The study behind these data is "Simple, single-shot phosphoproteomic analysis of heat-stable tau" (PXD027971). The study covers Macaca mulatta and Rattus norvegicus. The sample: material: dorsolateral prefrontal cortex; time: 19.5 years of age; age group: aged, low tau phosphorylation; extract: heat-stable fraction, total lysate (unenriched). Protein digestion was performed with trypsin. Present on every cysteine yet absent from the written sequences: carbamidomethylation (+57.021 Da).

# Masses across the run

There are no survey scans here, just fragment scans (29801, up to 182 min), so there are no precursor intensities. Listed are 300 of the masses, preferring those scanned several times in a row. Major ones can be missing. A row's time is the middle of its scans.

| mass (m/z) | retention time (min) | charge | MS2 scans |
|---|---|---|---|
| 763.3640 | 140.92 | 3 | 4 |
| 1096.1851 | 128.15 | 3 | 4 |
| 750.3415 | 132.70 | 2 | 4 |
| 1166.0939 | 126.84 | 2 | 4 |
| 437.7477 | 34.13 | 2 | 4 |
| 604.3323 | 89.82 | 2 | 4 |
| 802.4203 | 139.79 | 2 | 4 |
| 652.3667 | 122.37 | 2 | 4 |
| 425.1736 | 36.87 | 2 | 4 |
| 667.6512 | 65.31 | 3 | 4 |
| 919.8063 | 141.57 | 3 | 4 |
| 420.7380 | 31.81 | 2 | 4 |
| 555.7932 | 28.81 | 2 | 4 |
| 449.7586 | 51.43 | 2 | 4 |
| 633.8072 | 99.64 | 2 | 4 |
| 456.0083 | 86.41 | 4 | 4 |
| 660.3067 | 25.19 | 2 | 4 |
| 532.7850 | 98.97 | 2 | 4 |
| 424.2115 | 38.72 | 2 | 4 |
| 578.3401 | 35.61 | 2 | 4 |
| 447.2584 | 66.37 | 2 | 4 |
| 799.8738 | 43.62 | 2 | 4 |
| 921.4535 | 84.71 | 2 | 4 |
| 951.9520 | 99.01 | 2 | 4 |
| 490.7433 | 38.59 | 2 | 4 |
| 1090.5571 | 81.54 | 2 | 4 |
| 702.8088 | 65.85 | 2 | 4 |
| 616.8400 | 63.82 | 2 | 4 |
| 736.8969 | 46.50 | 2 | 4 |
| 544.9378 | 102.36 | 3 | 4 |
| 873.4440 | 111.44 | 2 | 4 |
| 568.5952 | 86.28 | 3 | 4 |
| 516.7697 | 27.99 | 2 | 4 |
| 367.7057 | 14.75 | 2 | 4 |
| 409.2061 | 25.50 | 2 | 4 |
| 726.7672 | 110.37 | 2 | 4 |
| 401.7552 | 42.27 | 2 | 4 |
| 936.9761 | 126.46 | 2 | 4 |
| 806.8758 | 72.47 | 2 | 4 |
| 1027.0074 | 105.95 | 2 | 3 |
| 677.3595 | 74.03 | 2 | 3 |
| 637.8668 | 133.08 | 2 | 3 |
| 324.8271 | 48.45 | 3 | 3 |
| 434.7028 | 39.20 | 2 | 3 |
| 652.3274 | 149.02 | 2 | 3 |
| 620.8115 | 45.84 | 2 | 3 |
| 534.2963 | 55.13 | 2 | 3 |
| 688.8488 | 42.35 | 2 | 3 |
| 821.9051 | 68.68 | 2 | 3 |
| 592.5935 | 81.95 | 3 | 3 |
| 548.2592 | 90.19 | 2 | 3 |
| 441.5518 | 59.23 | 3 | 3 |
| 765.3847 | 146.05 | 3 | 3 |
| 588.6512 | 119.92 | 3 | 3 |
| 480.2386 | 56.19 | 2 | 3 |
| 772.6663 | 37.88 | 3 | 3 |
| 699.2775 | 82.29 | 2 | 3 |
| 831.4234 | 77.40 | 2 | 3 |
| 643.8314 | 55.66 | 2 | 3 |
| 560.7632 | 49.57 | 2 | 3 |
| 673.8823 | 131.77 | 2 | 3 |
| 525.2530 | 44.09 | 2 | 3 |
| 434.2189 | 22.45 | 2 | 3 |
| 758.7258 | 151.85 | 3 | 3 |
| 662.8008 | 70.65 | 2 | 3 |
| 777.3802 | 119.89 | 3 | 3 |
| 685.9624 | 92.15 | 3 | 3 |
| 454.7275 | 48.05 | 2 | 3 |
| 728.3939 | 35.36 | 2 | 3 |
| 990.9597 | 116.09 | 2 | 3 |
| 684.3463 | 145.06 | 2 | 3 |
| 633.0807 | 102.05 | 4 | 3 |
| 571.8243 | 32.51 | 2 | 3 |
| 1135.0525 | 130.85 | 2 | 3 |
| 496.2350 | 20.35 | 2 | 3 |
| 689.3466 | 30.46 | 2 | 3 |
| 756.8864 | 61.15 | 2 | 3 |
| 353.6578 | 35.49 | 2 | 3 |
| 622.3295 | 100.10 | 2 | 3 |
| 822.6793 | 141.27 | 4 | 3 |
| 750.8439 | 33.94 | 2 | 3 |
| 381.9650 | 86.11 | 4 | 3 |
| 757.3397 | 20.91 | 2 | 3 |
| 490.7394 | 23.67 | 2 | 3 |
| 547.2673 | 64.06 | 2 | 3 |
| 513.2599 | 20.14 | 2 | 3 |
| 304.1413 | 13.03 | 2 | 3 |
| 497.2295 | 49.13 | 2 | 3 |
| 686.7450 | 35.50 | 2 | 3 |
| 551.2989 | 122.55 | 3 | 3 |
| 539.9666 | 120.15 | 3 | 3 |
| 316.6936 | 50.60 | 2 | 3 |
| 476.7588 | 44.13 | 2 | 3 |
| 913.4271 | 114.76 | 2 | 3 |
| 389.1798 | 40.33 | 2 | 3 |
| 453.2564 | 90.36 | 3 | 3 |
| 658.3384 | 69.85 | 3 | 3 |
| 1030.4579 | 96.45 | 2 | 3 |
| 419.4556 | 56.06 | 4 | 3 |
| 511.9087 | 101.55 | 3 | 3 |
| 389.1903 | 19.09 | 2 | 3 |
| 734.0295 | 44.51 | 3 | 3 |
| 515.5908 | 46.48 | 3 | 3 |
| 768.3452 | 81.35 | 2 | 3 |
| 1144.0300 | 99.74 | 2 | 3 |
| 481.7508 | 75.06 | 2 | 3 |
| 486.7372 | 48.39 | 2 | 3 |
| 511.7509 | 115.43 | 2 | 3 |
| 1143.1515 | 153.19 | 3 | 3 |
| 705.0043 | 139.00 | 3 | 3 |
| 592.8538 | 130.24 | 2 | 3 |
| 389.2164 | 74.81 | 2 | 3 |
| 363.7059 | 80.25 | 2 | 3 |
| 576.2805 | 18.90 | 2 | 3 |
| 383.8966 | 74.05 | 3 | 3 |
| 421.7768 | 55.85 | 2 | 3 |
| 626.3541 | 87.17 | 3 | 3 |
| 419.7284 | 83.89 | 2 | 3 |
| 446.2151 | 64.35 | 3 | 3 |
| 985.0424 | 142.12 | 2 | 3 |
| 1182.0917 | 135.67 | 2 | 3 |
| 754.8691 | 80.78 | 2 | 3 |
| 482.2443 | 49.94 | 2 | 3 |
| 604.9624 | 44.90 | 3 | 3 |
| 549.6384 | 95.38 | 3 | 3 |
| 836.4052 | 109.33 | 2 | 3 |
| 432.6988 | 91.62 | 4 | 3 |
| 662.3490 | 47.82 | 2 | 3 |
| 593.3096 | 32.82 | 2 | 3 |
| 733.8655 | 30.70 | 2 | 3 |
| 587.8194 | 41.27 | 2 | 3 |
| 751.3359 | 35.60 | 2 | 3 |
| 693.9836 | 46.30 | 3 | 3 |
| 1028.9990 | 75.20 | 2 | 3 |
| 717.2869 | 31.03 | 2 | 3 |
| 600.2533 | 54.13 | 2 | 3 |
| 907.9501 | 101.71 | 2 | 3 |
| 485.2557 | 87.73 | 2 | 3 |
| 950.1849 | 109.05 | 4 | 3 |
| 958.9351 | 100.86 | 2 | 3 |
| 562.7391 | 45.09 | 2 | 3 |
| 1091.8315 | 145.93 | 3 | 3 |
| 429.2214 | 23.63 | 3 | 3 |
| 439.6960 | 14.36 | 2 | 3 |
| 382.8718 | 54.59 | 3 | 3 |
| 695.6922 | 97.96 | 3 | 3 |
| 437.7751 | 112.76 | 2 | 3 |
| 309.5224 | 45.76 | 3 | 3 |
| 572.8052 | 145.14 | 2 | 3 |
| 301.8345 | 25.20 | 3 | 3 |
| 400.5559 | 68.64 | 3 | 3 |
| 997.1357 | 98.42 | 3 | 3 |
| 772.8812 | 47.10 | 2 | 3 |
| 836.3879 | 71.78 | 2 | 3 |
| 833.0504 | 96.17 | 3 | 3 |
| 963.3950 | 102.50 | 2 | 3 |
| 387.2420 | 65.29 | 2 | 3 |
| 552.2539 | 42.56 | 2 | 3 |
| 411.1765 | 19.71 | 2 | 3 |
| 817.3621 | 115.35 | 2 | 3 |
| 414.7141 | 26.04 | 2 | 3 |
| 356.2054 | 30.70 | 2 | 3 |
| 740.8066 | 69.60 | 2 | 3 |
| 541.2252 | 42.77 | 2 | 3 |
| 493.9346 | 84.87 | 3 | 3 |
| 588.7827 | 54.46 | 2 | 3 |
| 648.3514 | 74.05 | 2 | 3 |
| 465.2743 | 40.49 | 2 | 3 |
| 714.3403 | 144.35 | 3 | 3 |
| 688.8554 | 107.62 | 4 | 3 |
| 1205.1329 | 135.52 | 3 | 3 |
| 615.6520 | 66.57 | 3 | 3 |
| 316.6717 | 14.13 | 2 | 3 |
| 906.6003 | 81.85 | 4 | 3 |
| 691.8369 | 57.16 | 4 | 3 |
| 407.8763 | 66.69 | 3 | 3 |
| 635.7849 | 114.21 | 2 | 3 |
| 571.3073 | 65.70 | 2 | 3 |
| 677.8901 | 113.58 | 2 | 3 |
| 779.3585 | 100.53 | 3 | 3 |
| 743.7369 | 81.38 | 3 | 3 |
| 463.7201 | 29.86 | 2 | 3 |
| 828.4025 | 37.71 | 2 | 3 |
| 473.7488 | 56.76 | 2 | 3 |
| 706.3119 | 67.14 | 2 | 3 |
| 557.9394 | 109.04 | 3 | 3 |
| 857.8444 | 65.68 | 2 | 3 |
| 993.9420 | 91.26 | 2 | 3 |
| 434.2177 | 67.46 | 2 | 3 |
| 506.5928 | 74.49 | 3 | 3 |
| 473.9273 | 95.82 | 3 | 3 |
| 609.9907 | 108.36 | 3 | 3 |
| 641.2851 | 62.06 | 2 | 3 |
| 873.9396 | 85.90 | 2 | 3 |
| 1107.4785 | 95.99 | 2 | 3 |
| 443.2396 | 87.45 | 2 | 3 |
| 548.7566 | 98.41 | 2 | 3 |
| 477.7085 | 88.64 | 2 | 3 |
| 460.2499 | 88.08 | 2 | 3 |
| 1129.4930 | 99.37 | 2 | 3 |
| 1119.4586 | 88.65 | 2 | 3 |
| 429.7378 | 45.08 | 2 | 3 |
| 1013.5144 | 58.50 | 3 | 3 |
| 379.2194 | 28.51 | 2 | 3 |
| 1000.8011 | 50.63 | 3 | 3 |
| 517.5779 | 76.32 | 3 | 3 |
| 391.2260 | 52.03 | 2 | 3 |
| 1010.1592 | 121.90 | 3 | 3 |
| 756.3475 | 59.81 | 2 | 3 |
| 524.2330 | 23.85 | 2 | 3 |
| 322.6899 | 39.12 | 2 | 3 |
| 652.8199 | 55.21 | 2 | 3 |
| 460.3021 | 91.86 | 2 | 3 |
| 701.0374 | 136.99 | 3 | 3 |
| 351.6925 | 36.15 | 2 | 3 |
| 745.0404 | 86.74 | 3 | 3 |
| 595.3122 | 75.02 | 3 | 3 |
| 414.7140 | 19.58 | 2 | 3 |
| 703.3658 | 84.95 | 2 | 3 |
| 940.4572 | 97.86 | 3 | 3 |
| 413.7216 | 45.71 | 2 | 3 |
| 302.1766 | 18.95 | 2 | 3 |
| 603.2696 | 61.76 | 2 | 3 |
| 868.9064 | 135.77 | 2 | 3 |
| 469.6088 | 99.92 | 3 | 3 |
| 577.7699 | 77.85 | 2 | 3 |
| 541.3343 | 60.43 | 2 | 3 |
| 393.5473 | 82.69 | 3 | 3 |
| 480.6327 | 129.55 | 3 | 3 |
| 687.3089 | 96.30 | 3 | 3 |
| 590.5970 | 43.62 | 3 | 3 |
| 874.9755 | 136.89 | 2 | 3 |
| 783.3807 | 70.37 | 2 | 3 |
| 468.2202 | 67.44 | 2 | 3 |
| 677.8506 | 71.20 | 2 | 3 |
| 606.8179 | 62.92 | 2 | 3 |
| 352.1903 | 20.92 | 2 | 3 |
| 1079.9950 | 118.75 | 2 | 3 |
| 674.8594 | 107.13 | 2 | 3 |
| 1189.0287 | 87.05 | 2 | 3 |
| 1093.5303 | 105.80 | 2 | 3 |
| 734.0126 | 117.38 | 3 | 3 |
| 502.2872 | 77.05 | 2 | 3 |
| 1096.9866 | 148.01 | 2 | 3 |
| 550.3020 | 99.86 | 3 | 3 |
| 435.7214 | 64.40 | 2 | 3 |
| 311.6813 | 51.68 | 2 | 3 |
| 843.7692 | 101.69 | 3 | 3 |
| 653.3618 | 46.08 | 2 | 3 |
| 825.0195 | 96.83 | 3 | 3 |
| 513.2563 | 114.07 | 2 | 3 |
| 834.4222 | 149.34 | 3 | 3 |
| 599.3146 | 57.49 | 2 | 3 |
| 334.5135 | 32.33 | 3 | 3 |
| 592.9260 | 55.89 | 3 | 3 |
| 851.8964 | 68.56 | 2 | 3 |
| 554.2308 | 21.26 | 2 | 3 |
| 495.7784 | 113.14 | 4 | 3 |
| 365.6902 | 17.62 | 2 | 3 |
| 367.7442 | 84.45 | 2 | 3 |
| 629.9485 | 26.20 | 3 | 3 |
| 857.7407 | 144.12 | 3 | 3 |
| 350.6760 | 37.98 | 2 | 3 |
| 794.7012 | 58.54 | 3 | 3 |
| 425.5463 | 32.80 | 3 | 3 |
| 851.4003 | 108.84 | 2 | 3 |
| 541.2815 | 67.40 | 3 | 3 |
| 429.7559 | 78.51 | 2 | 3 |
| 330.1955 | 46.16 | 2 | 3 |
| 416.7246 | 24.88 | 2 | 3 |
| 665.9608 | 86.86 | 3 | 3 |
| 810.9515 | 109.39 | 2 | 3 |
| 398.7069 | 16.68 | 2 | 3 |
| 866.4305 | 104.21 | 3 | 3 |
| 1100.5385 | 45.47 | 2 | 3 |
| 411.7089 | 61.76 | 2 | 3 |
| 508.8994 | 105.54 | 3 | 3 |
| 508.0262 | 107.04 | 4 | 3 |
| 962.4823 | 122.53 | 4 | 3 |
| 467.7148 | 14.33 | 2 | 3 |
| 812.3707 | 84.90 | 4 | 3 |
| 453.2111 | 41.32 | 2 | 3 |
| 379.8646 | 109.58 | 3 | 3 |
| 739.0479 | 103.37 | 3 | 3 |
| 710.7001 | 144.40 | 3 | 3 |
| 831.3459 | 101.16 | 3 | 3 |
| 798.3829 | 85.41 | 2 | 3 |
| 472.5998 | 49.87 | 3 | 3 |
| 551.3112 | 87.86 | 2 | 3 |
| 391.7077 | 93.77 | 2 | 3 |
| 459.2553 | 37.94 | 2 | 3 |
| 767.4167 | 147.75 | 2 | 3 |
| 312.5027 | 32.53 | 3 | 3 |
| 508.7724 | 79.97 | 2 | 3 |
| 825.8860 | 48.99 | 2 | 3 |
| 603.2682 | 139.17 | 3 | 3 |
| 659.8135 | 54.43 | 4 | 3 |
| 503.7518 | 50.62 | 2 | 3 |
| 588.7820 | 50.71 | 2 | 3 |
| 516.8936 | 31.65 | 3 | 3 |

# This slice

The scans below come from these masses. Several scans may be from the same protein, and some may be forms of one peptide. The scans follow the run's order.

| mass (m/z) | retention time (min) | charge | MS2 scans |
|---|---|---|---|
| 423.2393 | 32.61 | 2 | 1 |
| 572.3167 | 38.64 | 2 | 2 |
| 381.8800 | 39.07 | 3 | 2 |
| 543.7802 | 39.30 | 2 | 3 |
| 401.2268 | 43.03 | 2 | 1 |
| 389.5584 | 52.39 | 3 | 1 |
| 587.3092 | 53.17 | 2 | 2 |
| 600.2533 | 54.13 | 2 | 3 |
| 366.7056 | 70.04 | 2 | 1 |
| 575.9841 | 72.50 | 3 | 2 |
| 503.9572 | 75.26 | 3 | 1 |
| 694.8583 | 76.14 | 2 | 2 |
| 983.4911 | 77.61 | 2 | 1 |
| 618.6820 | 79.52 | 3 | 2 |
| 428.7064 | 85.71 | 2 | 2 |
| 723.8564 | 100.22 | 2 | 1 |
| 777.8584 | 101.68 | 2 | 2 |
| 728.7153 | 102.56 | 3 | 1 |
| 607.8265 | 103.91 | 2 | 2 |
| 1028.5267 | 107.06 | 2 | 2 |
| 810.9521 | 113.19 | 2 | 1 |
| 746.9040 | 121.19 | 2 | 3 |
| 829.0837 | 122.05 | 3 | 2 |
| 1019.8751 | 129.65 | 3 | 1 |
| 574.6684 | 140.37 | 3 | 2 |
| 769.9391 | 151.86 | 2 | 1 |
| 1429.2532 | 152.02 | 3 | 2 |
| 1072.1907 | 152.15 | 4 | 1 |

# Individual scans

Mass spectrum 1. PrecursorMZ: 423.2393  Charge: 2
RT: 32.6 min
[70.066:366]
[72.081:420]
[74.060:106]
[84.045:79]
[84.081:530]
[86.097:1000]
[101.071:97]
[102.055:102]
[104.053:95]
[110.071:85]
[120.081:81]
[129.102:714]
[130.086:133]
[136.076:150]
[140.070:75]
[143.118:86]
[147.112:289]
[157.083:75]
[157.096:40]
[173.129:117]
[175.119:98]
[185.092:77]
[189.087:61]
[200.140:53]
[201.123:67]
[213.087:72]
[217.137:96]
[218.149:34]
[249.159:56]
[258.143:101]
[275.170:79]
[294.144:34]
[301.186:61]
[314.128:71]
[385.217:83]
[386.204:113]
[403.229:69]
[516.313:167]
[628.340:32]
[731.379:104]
Top candidate: no reliable match

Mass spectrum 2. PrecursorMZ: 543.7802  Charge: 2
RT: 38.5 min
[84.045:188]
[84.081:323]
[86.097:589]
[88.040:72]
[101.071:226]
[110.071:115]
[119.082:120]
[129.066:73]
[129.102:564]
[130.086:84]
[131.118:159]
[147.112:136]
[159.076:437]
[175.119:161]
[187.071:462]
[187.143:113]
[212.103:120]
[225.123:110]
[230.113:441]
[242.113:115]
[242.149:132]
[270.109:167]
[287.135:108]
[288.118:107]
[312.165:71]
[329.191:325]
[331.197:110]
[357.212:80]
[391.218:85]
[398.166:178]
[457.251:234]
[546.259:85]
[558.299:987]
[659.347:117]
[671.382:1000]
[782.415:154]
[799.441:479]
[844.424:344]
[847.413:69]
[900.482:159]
Top candidate: DATQITQGPR (0.99)
Protein: Neural cell adhesion molecule L1 (L1CAM, A0A5F7ZPX1)
Peak identities:
- Q-17 immonium, 84.045
- L/I immonium, 86.097
- a1, 88.040
- Q immonium, 101.071
- a2, 159.076
- y1, 175.119
- b2, 187.071
- int TQ-18, 212.103
- int TQ, 230.113
- int QI, 242.149
- b3-18, 270.109
- int TQG, 287.135
- b3, 288.118
- y3-17, 312.165
- y3, 329.191
- y7-18^2+, 391.218
- b4-18, 398.166
- y4, 457.251
- y5, 558.299
- y6, 671.382
- y7-17, 782.415
- y7, 799.441
- y8, 900.482

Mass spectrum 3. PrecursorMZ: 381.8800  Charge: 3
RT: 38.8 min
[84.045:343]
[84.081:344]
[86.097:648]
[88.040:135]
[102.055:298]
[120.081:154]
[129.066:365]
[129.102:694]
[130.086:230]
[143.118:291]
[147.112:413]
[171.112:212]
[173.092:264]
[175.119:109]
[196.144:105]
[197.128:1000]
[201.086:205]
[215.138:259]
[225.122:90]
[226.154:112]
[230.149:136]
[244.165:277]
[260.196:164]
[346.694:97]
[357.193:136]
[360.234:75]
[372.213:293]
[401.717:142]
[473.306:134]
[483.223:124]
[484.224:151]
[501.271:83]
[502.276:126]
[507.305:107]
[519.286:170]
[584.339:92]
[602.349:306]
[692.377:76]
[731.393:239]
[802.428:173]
Top candidate: EIVAEETKPK (0.99)
Protein: A-kinase anchor protein 5 (AKAP5, H9EXM2)
Peak identities:
- E-18 immonium, 84.045
- K-17 immonium, 84.081
- L/I immonium, 86.097
- a1, 102.055
- y1-18, 129.102
- y1-17, 130.086
- y1, 147.112
- a2, 215.138
- b2-18, 225.122
- y2-18, 226.154
- y2, 244.165
- y6-18^2+, 357.193
- y7^2+, 401.717
- y4, 473.306
- y5-18, 584.339
- y5, 602.349
- y6, 731.393
- y7, 802.428

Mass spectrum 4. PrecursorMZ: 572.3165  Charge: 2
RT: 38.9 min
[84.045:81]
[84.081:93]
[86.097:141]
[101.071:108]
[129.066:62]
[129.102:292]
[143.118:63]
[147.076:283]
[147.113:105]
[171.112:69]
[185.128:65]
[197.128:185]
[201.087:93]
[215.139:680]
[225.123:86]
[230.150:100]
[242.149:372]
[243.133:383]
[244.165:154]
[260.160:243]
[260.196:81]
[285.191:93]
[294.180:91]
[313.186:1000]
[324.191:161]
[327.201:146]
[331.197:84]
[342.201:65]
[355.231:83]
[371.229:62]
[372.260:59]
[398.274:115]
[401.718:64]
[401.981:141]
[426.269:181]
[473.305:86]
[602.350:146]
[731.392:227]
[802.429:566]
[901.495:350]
Same neutral mass as scan 3, at another charge and at about the same time. Shared peaks include scan 3's y1, y2, y4, y5, y6, y7 and y7^2+.
Top candidate: EIVAEETKPK (0.99)
Protein: A-kinase anchor protein 5 (AKAP5, H9EXM2)
Peak identities:
- E-18 immonium, 84.045
- K-17 immonium, 84.081
- L/I immonium, 86.097
- y1-18, 129.102
- int VA-28, 143.118
- y1, 147.113
- int VA, 171.112
- int AE, 201.087
- a2, 215.139
- b2-18, 225.123
- int TK, 230.150
- b2, 243.133
- y2, 244.165
- b3-18, 324.191
- int TKP, 327.201
- b3, 342.201
- y3-17, 355.231
- y3, 372.260
- y7^2+, 401.718
- y4, 473.305
- y5, 602.350
- y6, 731.392
- y7, 802.429
- y8, 901.495

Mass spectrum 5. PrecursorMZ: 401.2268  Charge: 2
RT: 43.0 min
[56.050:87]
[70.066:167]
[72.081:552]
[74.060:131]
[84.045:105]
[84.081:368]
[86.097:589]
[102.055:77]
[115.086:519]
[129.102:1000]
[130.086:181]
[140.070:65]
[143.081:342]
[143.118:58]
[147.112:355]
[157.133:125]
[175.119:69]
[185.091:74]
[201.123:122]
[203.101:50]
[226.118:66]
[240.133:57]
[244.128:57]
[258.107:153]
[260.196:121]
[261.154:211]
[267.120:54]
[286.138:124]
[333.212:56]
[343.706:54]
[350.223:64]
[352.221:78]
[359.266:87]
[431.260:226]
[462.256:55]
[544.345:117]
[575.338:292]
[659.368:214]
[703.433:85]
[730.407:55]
Top candidate: AADLGLNK (0.99)
Protein: Histidine triad nucleotide-binding protein 1 (HINT1, F6R248)
Peak identities:
- K-17 immonium, 84.081
- L/I immonium, 86.097
- a2, 115.086
- y1-18, 129.102
- y1-17, 130.086
- b2, 143.081
- y1, 147.112
- y2-17, 244.128
- b3, 258.107
- y2, 261.154
- int DLG, 286.138
- y4, 431.260
- y5, 544.345
- y6, 659.368
- y7, 730.407

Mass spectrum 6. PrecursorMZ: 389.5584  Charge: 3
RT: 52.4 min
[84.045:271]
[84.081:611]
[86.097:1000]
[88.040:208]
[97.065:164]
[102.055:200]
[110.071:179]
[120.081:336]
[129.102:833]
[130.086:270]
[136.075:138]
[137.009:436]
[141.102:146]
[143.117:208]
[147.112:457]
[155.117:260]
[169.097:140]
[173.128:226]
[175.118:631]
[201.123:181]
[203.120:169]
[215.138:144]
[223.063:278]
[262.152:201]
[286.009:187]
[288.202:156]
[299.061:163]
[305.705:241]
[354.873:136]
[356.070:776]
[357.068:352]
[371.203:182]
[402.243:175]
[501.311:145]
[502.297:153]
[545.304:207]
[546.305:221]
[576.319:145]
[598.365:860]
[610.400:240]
Top candidate: NKQPTPVNIR (0.90)
Protein: Chromatin target of PRMT1 (CHTOP, F6VBS9)
Peak identities:
- Q-17 immonium, 84.045
- K-17 immonium, 84.081
- L/I immonium, 86.097
- y1, 175.118
- y2, 288.202
- b3, 371.203
- y3, 402.243
- y4, 501.311
- y5, 598.365

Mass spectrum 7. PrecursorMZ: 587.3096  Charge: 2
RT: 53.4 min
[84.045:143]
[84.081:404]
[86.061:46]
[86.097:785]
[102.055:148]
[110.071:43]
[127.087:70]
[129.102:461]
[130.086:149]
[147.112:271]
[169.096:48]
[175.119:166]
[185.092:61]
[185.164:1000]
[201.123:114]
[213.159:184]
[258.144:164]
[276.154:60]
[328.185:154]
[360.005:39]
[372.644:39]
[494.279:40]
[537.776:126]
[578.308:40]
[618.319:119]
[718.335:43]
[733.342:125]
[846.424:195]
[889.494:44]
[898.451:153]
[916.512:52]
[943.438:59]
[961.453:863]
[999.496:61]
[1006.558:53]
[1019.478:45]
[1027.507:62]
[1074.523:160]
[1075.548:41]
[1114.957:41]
Top candidate: VIDIDRGEEK (0.99)
Protein: Aquaporin-4 (EGK_09598, A0A8J8YNJ5)
Peak identities:
- E-18 immonium, 84.045
- K-17 immonium, 84.081
- L/I immonium, 86.097
- E immonium, 102.055
- y1-18, 129.102
- y1-17, 130.086
- y1, 147.112
- a2, 185.164
- b2, 213.159
- y2-18, 258.144
- y2, 276.154
- b3, 328.185
- y9^2+, 537.776
- parent-18^2+, 578.308
- y5, 618.319
- y6, 733.342
- y7, 846.424
- b8, 898.451
- y8-18, 943.438
- y8, 961.453
- b9, 1027.507
- y9, 1074.523

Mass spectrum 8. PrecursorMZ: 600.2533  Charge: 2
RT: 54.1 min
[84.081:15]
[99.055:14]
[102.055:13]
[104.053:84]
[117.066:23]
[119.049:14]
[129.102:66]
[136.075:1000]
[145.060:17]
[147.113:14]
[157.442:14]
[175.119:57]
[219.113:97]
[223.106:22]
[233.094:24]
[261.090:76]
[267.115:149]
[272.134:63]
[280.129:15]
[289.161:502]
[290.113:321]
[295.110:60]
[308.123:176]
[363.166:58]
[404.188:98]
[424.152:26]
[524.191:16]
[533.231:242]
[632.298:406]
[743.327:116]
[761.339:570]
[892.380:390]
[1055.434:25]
Top candidate: GSYMEVEDNR (0.99)
Protein: Aquaporin-4 (EGK_09598, A0A8J8YNJ5)
Peak identities:
- E immonium, 102.055
- M immonium, 104.053
- a2, 117.066
- Y immonium, 136.075
- b2, 145.060
- y1, 175.119
- int ME-28, 233.094
- int ME, 261.090
- int YM-28, 267.115
- y2-17, 272.134
- a3, 280.129
- y2, 289.161
- b3-18, 290.113
- int YM, 295.110
- b3, 308.123
- y3, 404.188
- int YME, 424.152
- y4, 533.231
- y5, 632.298
- y6-18, 743.327
- y6, 761.339
- y7, 892.380
- y8, 1055.434

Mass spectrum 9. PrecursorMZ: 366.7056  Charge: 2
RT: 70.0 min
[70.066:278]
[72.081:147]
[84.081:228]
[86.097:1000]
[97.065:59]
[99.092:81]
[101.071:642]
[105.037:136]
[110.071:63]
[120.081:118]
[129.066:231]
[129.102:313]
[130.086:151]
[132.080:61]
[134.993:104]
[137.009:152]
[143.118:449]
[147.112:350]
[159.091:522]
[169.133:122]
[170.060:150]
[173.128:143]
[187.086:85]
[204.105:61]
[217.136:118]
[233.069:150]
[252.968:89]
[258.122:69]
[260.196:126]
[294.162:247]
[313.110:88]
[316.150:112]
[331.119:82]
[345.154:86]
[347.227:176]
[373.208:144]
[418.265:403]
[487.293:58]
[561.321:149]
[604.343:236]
Top candidate: GAWASLK (0.85); alternatively GAWASIK (0.10)
Protein: A-kinase anchor protein 5 (AKAP5, H9EXM2)
Peak identities for the first candidate:
- K-17 immonium, 84.081
- L/I immonium, 86.097
- a2, 101.071
- b2, 129.066
- y1-18, 129.102
- y1-17, 130.086
- y1, 147.112
- W immonium, 159.091
- int AW, 258.122
- y2, 260.196
- y5-17^2+, 294.162
- int WAS, 345.154
- y3, 347.227
- y4, 418.265
- y5, 604.343

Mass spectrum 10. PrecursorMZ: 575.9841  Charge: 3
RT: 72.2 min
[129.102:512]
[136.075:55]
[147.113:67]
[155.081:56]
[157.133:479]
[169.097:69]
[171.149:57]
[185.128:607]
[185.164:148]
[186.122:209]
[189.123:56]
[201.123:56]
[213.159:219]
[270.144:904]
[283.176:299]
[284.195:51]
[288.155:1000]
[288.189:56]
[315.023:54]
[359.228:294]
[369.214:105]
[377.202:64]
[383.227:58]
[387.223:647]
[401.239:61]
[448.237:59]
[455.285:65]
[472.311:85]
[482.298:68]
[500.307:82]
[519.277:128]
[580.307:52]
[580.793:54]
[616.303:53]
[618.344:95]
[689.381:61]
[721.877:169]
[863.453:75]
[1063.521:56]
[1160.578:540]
Top candidate: ALVPGKPAESSAVAATEK (0.99)
Protein: NADH dehydrogenase [ubiquinone] 1 alpha subcomplex subunit 7 (EGK_10039, A0A8J8XV89)
Peak identities:
- y1-18, 129.102
- y1, 147.113
- a2, 157.133
- b2, 185.128
- int PGK, 283.176
- b3, 284.195
- y3, 377.202
- y4, 448.237
- y5, 519.277
- int PGKPAE, 580.307
- y12^2+, 580.793
- y6, 618.344
- y7, 689.381
- y15^2+, 721.877
- y9, 863.453
- y11, 1063.521
- y12, 1160.578

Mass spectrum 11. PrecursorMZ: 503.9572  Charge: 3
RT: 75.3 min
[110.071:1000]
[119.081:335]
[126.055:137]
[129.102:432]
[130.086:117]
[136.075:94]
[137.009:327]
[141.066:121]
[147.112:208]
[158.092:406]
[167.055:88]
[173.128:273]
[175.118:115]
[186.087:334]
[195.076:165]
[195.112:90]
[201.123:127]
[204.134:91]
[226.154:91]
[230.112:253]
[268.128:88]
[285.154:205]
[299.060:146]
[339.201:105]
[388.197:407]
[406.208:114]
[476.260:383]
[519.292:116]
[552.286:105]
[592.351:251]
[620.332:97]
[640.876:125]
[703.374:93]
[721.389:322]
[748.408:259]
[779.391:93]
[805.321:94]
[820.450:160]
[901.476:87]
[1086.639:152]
Top candidate: TQPPPKLPVGPNHK (0.90)
Protein: NADH dehydrogenase [ubiquinone] 1 alpha subcomplex subunit 7 (EGK_10039, A0A8J8XV89)
Peak identities:
- H immonium, 110.071
- y1-18, 129.102
- y1-17, 130.086
- y1, 147.112
- b2, 230.112
- b4-18, 406.208
- y5, 552.286
- y11^2+, 592.351
- y12^2+, 640.876
- y7, 748.408
- y10, 1086.639

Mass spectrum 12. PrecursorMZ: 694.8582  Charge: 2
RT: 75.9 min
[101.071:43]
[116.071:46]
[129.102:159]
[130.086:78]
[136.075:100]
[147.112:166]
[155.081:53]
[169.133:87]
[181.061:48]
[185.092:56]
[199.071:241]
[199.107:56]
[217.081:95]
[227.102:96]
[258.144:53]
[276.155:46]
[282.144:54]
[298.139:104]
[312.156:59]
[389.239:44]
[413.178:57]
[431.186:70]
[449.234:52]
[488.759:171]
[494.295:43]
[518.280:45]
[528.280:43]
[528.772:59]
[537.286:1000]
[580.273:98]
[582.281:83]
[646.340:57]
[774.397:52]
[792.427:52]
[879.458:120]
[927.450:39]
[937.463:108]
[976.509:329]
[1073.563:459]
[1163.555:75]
Top candidate: ESVPPSVIMSSQK (0.99)
Protein: NADH dehydrogenase [ubiquinone] 1 alpha subcomplex subunit 7 (EGK_10039, A0A8J8XV89)
Peak identities:
- Q immonium, 101.071
- y1-18, 129.102
- y1-17, 130.086
- y1, 147.112
- int PS, 185.092
- b2-18, 199.071
- b2, 217.081
- y2-17, 258.144
- int PPS, 282.144
- b3-18, 298.139
- y4, 449.234
- y9^2+, 488.759
- int PPSVI, 494.295
- y10-18^2+, 528.280
- y10-17^2+, 528.772
- y10^2+, 537.286
- y5, 580.273
- y7, 792.427
- y8, 879.458
- y9, 976.509
- y10, 1073.563

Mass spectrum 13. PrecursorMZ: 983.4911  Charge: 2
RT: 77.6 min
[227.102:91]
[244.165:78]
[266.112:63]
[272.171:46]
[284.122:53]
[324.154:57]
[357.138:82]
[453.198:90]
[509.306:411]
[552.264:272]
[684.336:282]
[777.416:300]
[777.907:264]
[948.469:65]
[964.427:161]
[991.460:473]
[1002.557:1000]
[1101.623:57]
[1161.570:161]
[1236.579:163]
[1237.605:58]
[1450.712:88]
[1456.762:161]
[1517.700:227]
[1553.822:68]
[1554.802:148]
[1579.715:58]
Top candidate: EGPEPPEEVPPPTTPPAPK (0.90)
Protein: Protein PRRC2A (PRRC2A, Q5TM26)
Peak identities:
- int PE, 227.102
- y2, 244.165
- b3-18, 266.112
- b3, 284.122
- int PEP, 324.154
- int EPPE, 453.198
- y5, 509.306
- int PPEEV, 552.264
- y15^2+, 777.416
- b9, 964.427
- y10, 1002.557
- y11, 1101.623
- y14, 1456.762
- y15, 1553.822

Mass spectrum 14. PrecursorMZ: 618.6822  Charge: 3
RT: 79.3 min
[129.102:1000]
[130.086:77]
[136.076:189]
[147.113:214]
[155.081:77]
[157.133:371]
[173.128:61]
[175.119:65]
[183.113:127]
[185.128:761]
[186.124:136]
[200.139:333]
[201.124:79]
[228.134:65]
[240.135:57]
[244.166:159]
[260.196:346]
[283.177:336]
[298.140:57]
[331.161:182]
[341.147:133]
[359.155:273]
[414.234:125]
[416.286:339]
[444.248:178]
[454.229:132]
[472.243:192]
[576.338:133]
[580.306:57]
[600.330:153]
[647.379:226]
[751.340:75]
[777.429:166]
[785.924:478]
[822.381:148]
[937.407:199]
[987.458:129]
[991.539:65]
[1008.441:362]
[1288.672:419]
Against scan 10, this peptide measures about 128.09 Da heavier. Recurring here: that scan's b2 and y1. Shifted by that mass, divided by the ion's charge: that scan's y4 to 576.338 (y5 here), y5 to 647.379 (y6 here), y9 to 991.539 (y10 here), y12 to 1288.672 (y13 here), y15^2+ to 785.924 (y16^2+ here).
Top candidate: ALVPGKPAESSAVAATEKK (0.90)
Protein: NADH dehydrogenase [ubiquinone] 1 alpha subcomplex subunit 7 (EGK_10039, A0A8J8XV89)
Peak identities:
- y1-18, 129.102
- y1-17, 130.086
- y1, 147.113
- a2, 157.133
- b2, 185.128
- int PGK, 283.177
- int PAE, 298.140
- y9-17^2+, 444.248
- y5, 576.338
- int PGKPAE, 580.306
- y6, 647.379
- y16^2+, 785.924
- y10, 991.539
- y13, 1288.672

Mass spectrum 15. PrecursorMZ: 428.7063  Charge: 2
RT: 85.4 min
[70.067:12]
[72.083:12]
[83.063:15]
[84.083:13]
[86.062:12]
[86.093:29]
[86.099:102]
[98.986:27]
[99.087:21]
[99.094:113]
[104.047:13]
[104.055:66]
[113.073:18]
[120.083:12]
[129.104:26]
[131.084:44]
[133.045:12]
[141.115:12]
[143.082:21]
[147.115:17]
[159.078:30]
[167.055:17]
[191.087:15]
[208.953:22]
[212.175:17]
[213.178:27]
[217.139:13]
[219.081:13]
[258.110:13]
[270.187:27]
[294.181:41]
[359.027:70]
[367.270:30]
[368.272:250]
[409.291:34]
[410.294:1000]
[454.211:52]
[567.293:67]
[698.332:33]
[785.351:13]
Top candidate: ASMLCFK (0.99)
Protein: A-kinase anchor protein 5 (AKAP5, H9EXM2)
Peak identities:
- L/I immonium, 86.099
- M immonium, 104.055
- F immonium, 120.083
- a2, 131.084
- y1, 147.115
- b2, 159.078
- y2, 294.181
- y3, 454.211
- y4, 567.293
- y5, 698.332

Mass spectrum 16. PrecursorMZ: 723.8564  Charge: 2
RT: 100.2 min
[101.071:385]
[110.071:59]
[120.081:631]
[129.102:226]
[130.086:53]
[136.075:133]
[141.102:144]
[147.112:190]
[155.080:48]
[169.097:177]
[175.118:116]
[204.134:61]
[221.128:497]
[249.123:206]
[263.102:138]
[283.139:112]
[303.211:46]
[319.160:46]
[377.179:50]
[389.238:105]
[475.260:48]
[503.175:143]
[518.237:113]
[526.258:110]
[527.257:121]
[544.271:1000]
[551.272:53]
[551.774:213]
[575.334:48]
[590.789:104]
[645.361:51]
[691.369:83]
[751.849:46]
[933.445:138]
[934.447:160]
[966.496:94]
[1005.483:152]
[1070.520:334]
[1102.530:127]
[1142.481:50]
Top candidate: TFQPGSWVPQDGK (0.99)
Protein: Mimitin, mitochondrial (NDUFAF2, G7MTT6)
Peak identities:
- Q immonium, 101.071
- F immonium, 120.081
- y1-18, 129.102
- y1-17, 130.086
- y1, 147.112
- int PG, 155.080
- y2, 204.134
- a2, 221.128
- b2, 249.123
- int QPG, 283.139
- y3, 319.160
- b3, 377.179
- y5-18, 526.258
- y10-17^2+, 527.257
- y5, 544.271
- y11-18^2+, 590.789
- y10, 1070.520

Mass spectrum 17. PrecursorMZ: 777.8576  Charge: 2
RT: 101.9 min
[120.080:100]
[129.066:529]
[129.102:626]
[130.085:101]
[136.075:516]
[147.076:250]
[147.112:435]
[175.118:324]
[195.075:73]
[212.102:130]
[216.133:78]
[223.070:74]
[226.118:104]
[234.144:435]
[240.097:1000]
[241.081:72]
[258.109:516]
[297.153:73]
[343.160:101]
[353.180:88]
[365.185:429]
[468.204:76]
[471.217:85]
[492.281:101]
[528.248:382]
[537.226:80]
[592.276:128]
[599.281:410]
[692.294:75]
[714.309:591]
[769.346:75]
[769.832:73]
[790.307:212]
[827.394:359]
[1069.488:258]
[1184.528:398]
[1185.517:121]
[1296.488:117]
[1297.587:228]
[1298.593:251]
Top candidate: EQLDNQLDAYMSK (0.99)
Protein: Chromatin target of PRMT1 (CHTOP, F6VBS9)
Peak identities:
- y1-18, 129.102
- y1-17, 130.085
- Y immonium, 136.075
- y1, 147.112
- y2-18, 216.133
- y2, 234.144
- b2-18, 240.097
- b2-17, 241.081
- b2, 258.109
- int LDN, 343.160
- b3-18, 353.180
- y3, 365.185
- b4-18, 468.204
- int QLDN, 471.217
- y4, 528.248
- y5, 599.281
- y6, 714.309
- parent-17^2+, 769.346
- y7, 827.394
- y9, 1069.488
- y10, 1184.528
- y11, 1297.587
- y11 13C, 1298.593

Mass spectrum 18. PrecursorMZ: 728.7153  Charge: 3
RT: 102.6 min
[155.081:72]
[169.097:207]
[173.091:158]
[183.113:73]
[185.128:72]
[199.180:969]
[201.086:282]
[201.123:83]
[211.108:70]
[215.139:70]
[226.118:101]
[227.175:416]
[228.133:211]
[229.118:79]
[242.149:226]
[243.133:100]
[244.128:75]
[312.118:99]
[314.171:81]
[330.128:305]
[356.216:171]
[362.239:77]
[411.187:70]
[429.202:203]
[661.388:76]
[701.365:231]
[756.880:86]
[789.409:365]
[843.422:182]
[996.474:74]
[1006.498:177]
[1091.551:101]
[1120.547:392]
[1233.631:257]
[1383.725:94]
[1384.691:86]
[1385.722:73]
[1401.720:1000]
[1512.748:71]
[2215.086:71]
Top candidate: LLEAEVQPAINTEDADLSKK (0.90)
Protein: A-kinase anchor protein 5 (AKAP5, H9EXM2)
Peak identities:
- int PA, 169.097
- int EA-28, 173.091
- int LS-18, 183.113
- int AI, 185.128
- a2, 199.180
- int EA, 201.086
- int LS, 201.123
- int EV-18, 211.108
- int LE-28, 215.139
- int QP, 226.118
- b2, 227.175
- int VQ, 228.133
- int EV, 229.118
- int LE, 243.133
- int EAE-18, 312.118
- int LEA, 314.171
- int EAE, 330.128
- b3, 356.216
- y3, 362.239
- y6, 661.388
- y13^2+, 701.365
- y14-17^2+, 756.880
- y9, 1006.498
- y10, 1120.547
- y11, 1233.631
- y13-18, 1383.725
- y13-17, 1384.691
- y13, 1401.720
- y14-17, 1512.748

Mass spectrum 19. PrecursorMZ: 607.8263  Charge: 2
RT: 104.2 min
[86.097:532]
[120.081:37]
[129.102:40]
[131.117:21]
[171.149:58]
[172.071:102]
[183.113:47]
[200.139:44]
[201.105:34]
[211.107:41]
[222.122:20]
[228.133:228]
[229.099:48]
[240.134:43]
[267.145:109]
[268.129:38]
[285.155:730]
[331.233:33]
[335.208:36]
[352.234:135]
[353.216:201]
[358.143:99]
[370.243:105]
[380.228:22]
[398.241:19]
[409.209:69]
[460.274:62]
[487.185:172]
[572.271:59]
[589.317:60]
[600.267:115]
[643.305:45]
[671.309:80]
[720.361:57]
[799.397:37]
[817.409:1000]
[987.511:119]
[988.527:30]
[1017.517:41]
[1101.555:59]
Top candidate: INGIPMEELAK (0.99)
Protein: Neural cell adhesion molecule L1 (L1CAM, A0A5F7ZPX1)
Peak identities:
- L/I immonium, 86.097
- y1-18, 129.102
- int NG, 172.071
- a2, 200.139
- int PM-28, 201.105
- b2-17, 211.107
- b2, 228.133
- int PM, 229.099
- b3-18, 267.145
- b3-17, 268.129
- b3, 285.155
- y3, 331.233
- int PME, 358.143
- a4, 370.243
- b4-18, 380.228
- b4, 398.241
- y7^2+, 409.209
- y4, 460.274
- int PMEE, 487.185
- y5, 589.317
- int PMEEL, 600.267
- int PMEELA, 671.309
- y6, 720.361
- y7-18, 799.397
- y7, 817.409
- y9, 987.511
- y10, 1101.555

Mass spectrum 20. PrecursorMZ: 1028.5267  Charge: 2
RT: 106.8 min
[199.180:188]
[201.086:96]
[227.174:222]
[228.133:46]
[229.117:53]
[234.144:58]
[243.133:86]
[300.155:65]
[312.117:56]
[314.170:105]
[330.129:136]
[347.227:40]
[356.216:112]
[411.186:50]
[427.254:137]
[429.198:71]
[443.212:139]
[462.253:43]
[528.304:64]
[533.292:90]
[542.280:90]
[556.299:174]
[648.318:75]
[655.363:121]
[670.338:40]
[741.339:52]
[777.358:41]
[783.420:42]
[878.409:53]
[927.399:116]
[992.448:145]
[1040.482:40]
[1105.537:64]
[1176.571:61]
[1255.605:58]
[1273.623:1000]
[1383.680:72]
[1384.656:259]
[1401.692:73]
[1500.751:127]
Against scan 18, this peptide measures about 128.09 Da lighter. Shared peaks include scan 18's b2 and b3. Moved by the same mass: scan 18's y6 to 533.292 (y5 here), y9 to 878.409 (y8 here), y10 to 992.448 (y9 here), y11 to 1105.537 (y10 here), y13 to 1273.623 (y12 here).
Top candidate: LLEAEVQPAINTEDADLSK (0.99)
Protein: A-kinase anchor protein 5 (AKAP5, H9EXM2)
Peak identities:
- a2, 199.180
- int EA, 201.086
- b2, 227.174
- int VQ, 228.133
- int EV, 229.117
- y2, 234.144
- int LE, 243.133
- int AEV, 300.155
- int EAE-18, 312.117
- int LEA, 314.170
- int EAE, 330.129
- y3, 347.227
- b3, 356.216
- b4, 427.254
- int EAEV, 429.198
- int LEAE, 443.212
- y4, 462.253
- a5, 528.304
- y5, 533.292
- b5, 556.299
- y6, 648.318
- b6, 655.363
- y7, 777.358
- b7, 783.420
- y8, 878.409
- y9, 992.448
- y10, 1105.537
- y11, 1176.571
- y12-18, 1255.605
- y12, 1273.623
- y13-18, 1383.680
- y13-17, 1384.656
- y13, 1401.692
- y14, 1500.751

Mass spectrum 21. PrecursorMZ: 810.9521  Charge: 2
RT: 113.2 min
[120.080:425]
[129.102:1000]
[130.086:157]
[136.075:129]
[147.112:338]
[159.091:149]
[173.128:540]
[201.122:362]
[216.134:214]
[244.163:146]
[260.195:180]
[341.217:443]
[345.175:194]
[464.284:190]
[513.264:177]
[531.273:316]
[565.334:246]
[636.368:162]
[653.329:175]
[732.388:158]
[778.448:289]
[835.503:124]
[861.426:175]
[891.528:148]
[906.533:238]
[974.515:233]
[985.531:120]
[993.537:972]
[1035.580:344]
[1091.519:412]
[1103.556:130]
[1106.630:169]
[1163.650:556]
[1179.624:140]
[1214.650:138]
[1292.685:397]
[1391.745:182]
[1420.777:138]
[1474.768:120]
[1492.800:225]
Top candidate: KTVEGAGSIAAATGFIK (0.99)
Protein: Alpha-synuclein (SNCA, P61143)
Peak identities:
- F immonium, 120.080
- y1-18, 129.102
- y1-17, 130.086
- y1, 147.112
- int TV-28, 173.128
- int TV, 201.122
- y2, 260.195
- y4, 464.284
- y5, 565.334
- y6, 636.368
- y8, 778.448
- y9, 891.528
- b11, 985.531
- y11, 1035.580
- y12, 1106.630
- y13, 1163.650
- b14, 1214.650
- y14, 1292.685
- y15, 1391.745
- b16, 1474.768
- y16, 1492.800

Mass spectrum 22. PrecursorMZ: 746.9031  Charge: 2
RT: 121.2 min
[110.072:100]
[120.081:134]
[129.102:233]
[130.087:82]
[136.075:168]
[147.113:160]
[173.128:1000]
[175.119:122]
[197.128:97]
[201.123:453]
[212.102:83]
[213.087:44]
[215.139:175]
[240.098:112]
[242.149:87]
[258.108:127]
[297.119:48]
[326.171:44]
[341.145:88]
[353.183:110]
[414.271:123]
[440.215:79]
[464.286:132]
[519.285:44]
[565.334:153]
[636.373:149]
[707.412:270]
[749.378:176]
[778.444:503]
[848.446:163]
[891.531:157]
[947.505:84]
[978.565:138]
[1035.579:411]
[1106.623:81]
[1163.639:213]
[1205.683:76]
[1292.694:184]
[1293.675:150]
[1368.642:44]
Compared with scan 21, the neutral mass is about 128.10 Da lighter. Recurring here: that scan's y5, y6, y8, y9, y11, y12, y13 and y14.
Top candidate: TVEGAGSIAAATGFIK (0.99)
Protein: Alpha-synuclein (SNCA, P61143)
Peak identities:
- F immonium, 120.081
- y1-18, 129.102
- y1-17, 130.087
- y1, 147.113
- a2, 173.128
- b2, 201.123
- int EGA-18, 240.098
- int EGA, 258.108
- b5-18, 440.215
- y4, 464.286
- y5, 565.334
- y6, 636.373
- y7, 707.412
- y8, 778.444
- y9, 891.531
- y10, 978.565
- y11, 1035.579
- y12, 1106.623
- y13, 1163.639
- y14, 1292.694

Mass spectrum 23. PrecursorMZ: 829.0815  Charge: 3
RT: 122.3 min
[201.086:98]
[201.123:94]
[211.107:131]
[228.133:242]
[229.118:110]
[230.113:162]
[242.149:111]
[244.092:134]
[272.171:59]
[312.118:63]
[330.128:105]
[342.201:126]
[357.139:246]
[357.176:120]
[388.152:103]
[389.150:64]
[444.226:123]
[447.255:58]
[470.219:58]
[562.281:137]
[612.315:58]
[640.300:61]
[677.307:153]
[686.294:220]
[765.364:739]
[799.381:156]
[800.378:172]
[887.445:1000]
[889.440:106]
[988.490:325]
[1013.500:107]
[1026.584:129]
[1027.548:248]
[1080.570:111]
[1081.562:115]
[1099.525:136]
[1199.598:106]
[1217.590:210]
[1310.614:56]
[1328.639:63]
Top candidate: VQEEAEILDIQTQTPLN[Deamidated]DQATK (0.90)
Protein: A-kinase anchor protein 5 (AKAP5, H9EXM2)
Peak identities:
- int EA, 201.086
- int LD-28, 201.123
- b2-17, 211.107
- b2, 228.133
- int LD, 229.118
- int QT, 230.113
- int IQ, 242.149
- int DQ, 244.092
- int EEA-18, 312.118
- int EEA, 330.128
- int ILD, 342.201
- b3, 357.176
- y8^2+, 444.226
- y4, 447.255
- y5, 562.281
- y6, 677.307
- b6, 686.294
- b7, 799.381
- y8, 887.445
- y9, 988.490
- y10-17, 1099.525
- y11, 1217.590
- y12-17, 1328.639

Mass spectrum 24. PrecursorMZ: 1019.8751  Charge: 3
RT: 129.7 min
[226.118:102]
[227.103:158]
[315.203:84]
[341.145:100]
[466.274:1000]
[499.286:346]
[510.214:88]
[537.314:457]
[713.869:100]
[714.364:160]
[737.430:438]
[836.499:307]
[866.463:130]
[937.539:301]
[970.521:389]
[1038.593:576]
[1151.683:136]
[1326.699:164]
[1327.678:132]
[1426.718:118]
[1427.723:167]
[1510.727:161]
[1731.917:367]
Top candidate: GSEGKPSLTLPASTPGPEEALTTVTVAPPPR (0.90)
Protein: Protein PRRC2A (PRRC2A, Q5TM26)
Peak identities:
- int PE, 227.103
- y4, 466.274
- y5, 537.314
- y7, 737.430
- y8, 836.499
- y17^2+, 866.463
- y9, 937.539
- b10, 970.521
- y10, 1038.593
- y11, 1151.683
- b14, 1326.699
- y17, 1731.917

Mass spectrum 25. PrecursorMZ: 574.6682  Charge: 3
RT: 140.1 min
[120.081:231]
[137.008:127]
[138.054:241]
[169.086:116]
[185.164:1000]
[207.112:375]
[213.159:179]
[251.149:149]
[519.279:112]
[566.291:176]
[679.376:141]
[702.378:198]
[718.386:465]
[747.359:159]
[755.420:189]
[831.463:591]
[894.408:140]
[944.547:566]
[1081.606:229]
Top candidate: LVLSDLHLLTQSQVR (0.90)
Protein: Neural cell adhesion molecule L1 (L1CAM, A0A5F7ZPX1)
Peak identities:
- a2, 185.164
- b2, 213.159
- int LH, 251.149
- y6, 718.386
- y13^2+, 755.420
- y7, 831.463
- y8, 944.547
- y9, 1081.606

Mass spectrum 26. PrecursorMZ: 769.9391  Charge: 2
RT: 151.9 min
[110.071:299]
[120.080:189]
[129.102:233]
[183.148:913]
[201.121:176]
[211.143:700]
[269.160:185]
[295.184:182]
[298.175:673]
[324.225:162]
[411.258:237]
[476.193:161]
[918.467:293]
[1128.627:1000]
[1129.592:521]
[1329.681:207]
Top candidate: LPLSPIITLEEDAK (0.90)
Protein: NHS-like protein 2 (NHSL2, A0A1D5R885)
Peak identities:
- y1-18, 129.102
- a2, 183.148
- y2-17, 201.121
- b2, 211.143
- int PLS, 298.175
- b3, 324.225
- b4, 411.258
- y8, 918.467
- y10, 1128.627

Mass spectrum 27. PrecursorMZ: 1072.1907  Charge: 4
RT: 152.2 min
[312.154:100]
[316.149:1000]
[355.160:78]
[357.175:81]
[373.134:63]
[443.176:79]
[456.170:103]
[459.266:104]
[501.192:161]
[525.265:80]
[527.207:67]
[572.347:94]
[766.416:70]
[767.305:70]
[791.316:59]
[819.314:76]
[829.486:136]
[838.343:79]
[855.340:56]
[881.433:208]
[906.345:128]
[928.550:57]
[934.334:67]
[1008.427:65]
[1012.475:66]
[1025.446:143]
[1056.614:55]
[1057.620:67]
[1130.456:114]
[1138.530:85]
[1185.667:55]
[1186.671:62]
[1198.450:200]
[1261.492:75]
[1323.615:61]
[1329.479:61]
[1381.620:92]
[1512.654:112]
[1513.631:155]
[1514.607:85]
Top candidate: NEEGAPQEGILQDMPVDPDNEAYEMPSEEGYQDYEPEA (0.60); alternatively other (0.40)
Protein: Alpha-synuclein (SNCA, P61143), if the peptide is right
Peak identities:
- int PVD, 312.154
- y3, 316.149
- int PQE, 355.160
- int LQD, 357.175
- b3, 373.134
- int PSEE, 443.176
- int PDNE, 456.170
- b5, 501.192
- int PQEGI, 525.265
- int PDNEA, 527.207
- b8, 855.340
- b10-17, 1008.427
- b10, 1025.446
- b11, 1138.530
- b13, 1381.620
- b14, 1512.654

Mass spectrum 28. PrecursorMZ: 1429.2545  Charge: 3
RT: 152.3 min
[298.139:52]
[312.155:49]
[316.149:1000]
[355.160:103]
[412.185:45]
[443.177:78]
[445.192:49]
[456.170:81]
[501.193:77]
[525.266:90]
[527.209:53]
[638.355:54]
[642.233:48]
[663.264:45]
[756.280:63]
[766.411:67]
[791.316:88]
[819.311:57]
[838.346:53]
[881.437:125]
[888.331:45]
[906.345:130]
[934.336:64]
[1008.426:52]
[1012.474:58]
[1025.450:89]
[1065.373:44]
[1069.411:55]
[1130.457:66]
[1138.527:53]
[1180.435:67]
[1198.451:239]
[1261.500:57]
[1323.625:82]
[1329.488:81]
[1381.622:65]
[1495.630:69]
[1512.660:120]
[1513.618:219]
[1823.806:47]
Top candidate: NEEGAPQEGILQDMPVDPDNEAYEMPSEEGYQDYEPEA (0.90)
Protein: Alpha-synuclein (SNCA, P61143)
Peak identities:
- y3-18, 298.139
- int PVD, 312.155
- y3, 316.149
- int PQE, 355.160
- int PQEG, 412.185
- int PSEE, 443.177
- y4, 445.192
- int PDNE, 456.170
- b5, 501.193
- int PQEGI, 525.266
- int PDNEA, 527.209
- int PSEEGY, 663.264
- b10-17, 1008.426
- b10, 1025.450
- b11, 1138.527
- b13, 1381.622
- b14-17, 1495.630
- b14, 1512.660
- b17, 1823.806

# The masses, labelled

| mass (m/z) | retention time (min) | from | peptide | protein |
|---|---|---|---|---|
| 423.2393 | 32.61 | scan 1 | unlabelled | - |
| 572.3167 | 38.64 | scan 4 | EIVAEETKPK | AKAP5 |
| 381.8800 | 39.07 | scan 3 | EIVAEETKPK | AKAP5 |
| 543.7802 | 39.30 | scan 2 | DATQITQGPR | L1CAM |
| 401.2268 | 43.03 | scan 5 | AADLGLNK | HINT1 |
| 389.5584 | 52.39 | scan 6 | NKQPTPVNIR | CHTOP |
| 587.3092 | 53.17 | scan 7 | VIDIDRGEEK | Aquaporin-4 (A0A8J8YNJ5) |
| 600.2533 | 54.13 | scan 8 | GSYMEVEDNR | Aquaporin-4 (A0A8J8YNJ5) |
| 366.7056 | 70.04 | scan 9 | GAWASLK | AKAP5 |
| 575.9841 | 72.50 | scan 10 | ALVPGKPAESSAVAATEK | NADH dehydrogenase [ubiquinone] 1 alpha subcomplex subunit 7 (A0A8J8XV89) |
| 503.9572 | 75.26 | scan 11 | TQPPPKLPVGPNHK | NADH dehydrogenase [ubiquinone] 1 alpha subcomplex subunit 7 (A0A8J8XV89) |
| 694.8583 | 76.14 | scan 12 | ESVPPSVIMSSQK | NADH dehydrogenase [ubiquinone] 1 alpha subcomplex subunit 7 (A0A8J8XV89) |
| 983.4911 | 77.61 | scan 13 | EGPEPPEEVPPPTTPPAPK | PRRC2A |
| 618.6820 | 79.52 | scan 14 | ALVPGKPAESSAVAATEKK | NADH dehydrogenase [ubiquinone] 1 alpha subcomplex subunit 7 (A0A8J8XV89) |
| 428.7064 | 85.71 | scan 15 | ASMLCFK | AKAP5 |
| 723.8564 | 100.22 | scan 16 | TFQPGSWVPQDGK | NDUFAF2 |
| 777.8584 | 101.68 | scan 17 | EQLDNQLDAYMSK | CHTOP |
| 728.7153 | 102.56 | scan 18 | LLEAEVQPAINTEDADLSKK | AKAP5 |
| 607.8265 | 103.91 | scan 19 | INGIPMEELAK | L1CAM |
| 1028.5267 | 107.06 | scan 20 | LLEAEVQPAINTEDADLSK | AKAP5 |
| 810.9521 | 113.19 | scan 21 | KTVEGAGSIAAATGFIK | SNCA |
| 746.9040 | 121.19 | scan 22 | TVEGAGSIAAATGFIK | SNCA |
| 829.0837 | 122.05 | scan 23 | VQEEAEILDIQTQTPLN[Deamidated]DQATK | AKAP5 |
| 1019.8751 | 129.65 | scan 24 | GSEGKPSLTLPASTPGPEEALTTVTVAPPPR | PRRC2A |
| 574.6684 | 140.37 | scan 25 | LVLSDLHLLTQSQVR | L1CAM |
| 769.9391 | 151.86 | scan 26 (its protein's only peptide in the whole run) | LPLSPIITLEEDAK | NHSL2 (rests on one peptide) |
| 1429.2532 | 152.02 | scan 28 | NEEGAPQEGILQDMPVDPDNEAYEMPSEEGYQDYEPEA | SNCA |
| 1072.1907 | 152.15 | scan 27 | NEEGAPQEGILQDMPVDPDNEAYEMPSEEGYQDYEPEA (uncertain) | SNCA, if the peptide is right |

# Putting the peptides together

- Scans 2, 19 and 25: 3 peptides of Neural cell adhesion molecule L1 (L1CAM, A0A5F7ZPX1). These scans cover residues 504-514, 652-661 and 754-768 of its 1393 residues.
- Scans 3, 4, 9, 15, 18, 20 and 23: 6 peptides of A-kinase anchor protein 5 (AKAP5, H9EXM2). These scans cover residues 32-38, 77-83, 100-119, 154-175 and 298-307 of its 427 residues.
- Scans 6 and 17: 2 peptides of Chromatin target of PRMT1 (CHTOP, F6VBS9). These scans cover residues 29-38 and 243-255 of its 277 residues.
- Scans 7 and 8: 2 peptides of Aquaporin-4 (EGK_09598, A0A8J8YNJ5). These scans cover residues 275-284 and 301-310 of its 323 residues.
- Scans 10, 11, 12 and 14: 4 peptides of NADH dehydrogenase [ubiquinone] 1 alpha subcomplex subunit 7 (EGK_10039, A0A8J8XV89). These scans cover residues 35-48 and 62-93 of its 113 residues.
- Scans 13 and 24: 2 peptides of Protein PRRC2A (PRRC2A, Q5TM26). These scans cover residues 597-615 and 1273-1303 of its 2160 residues.
- Scans 21, 22 and 28: 3 peptides of Alpha-synuclein (SNCA, P61143). These scans cover residues 80-96 and 103-140 of its 140 residues. Scan 27 may belong here too.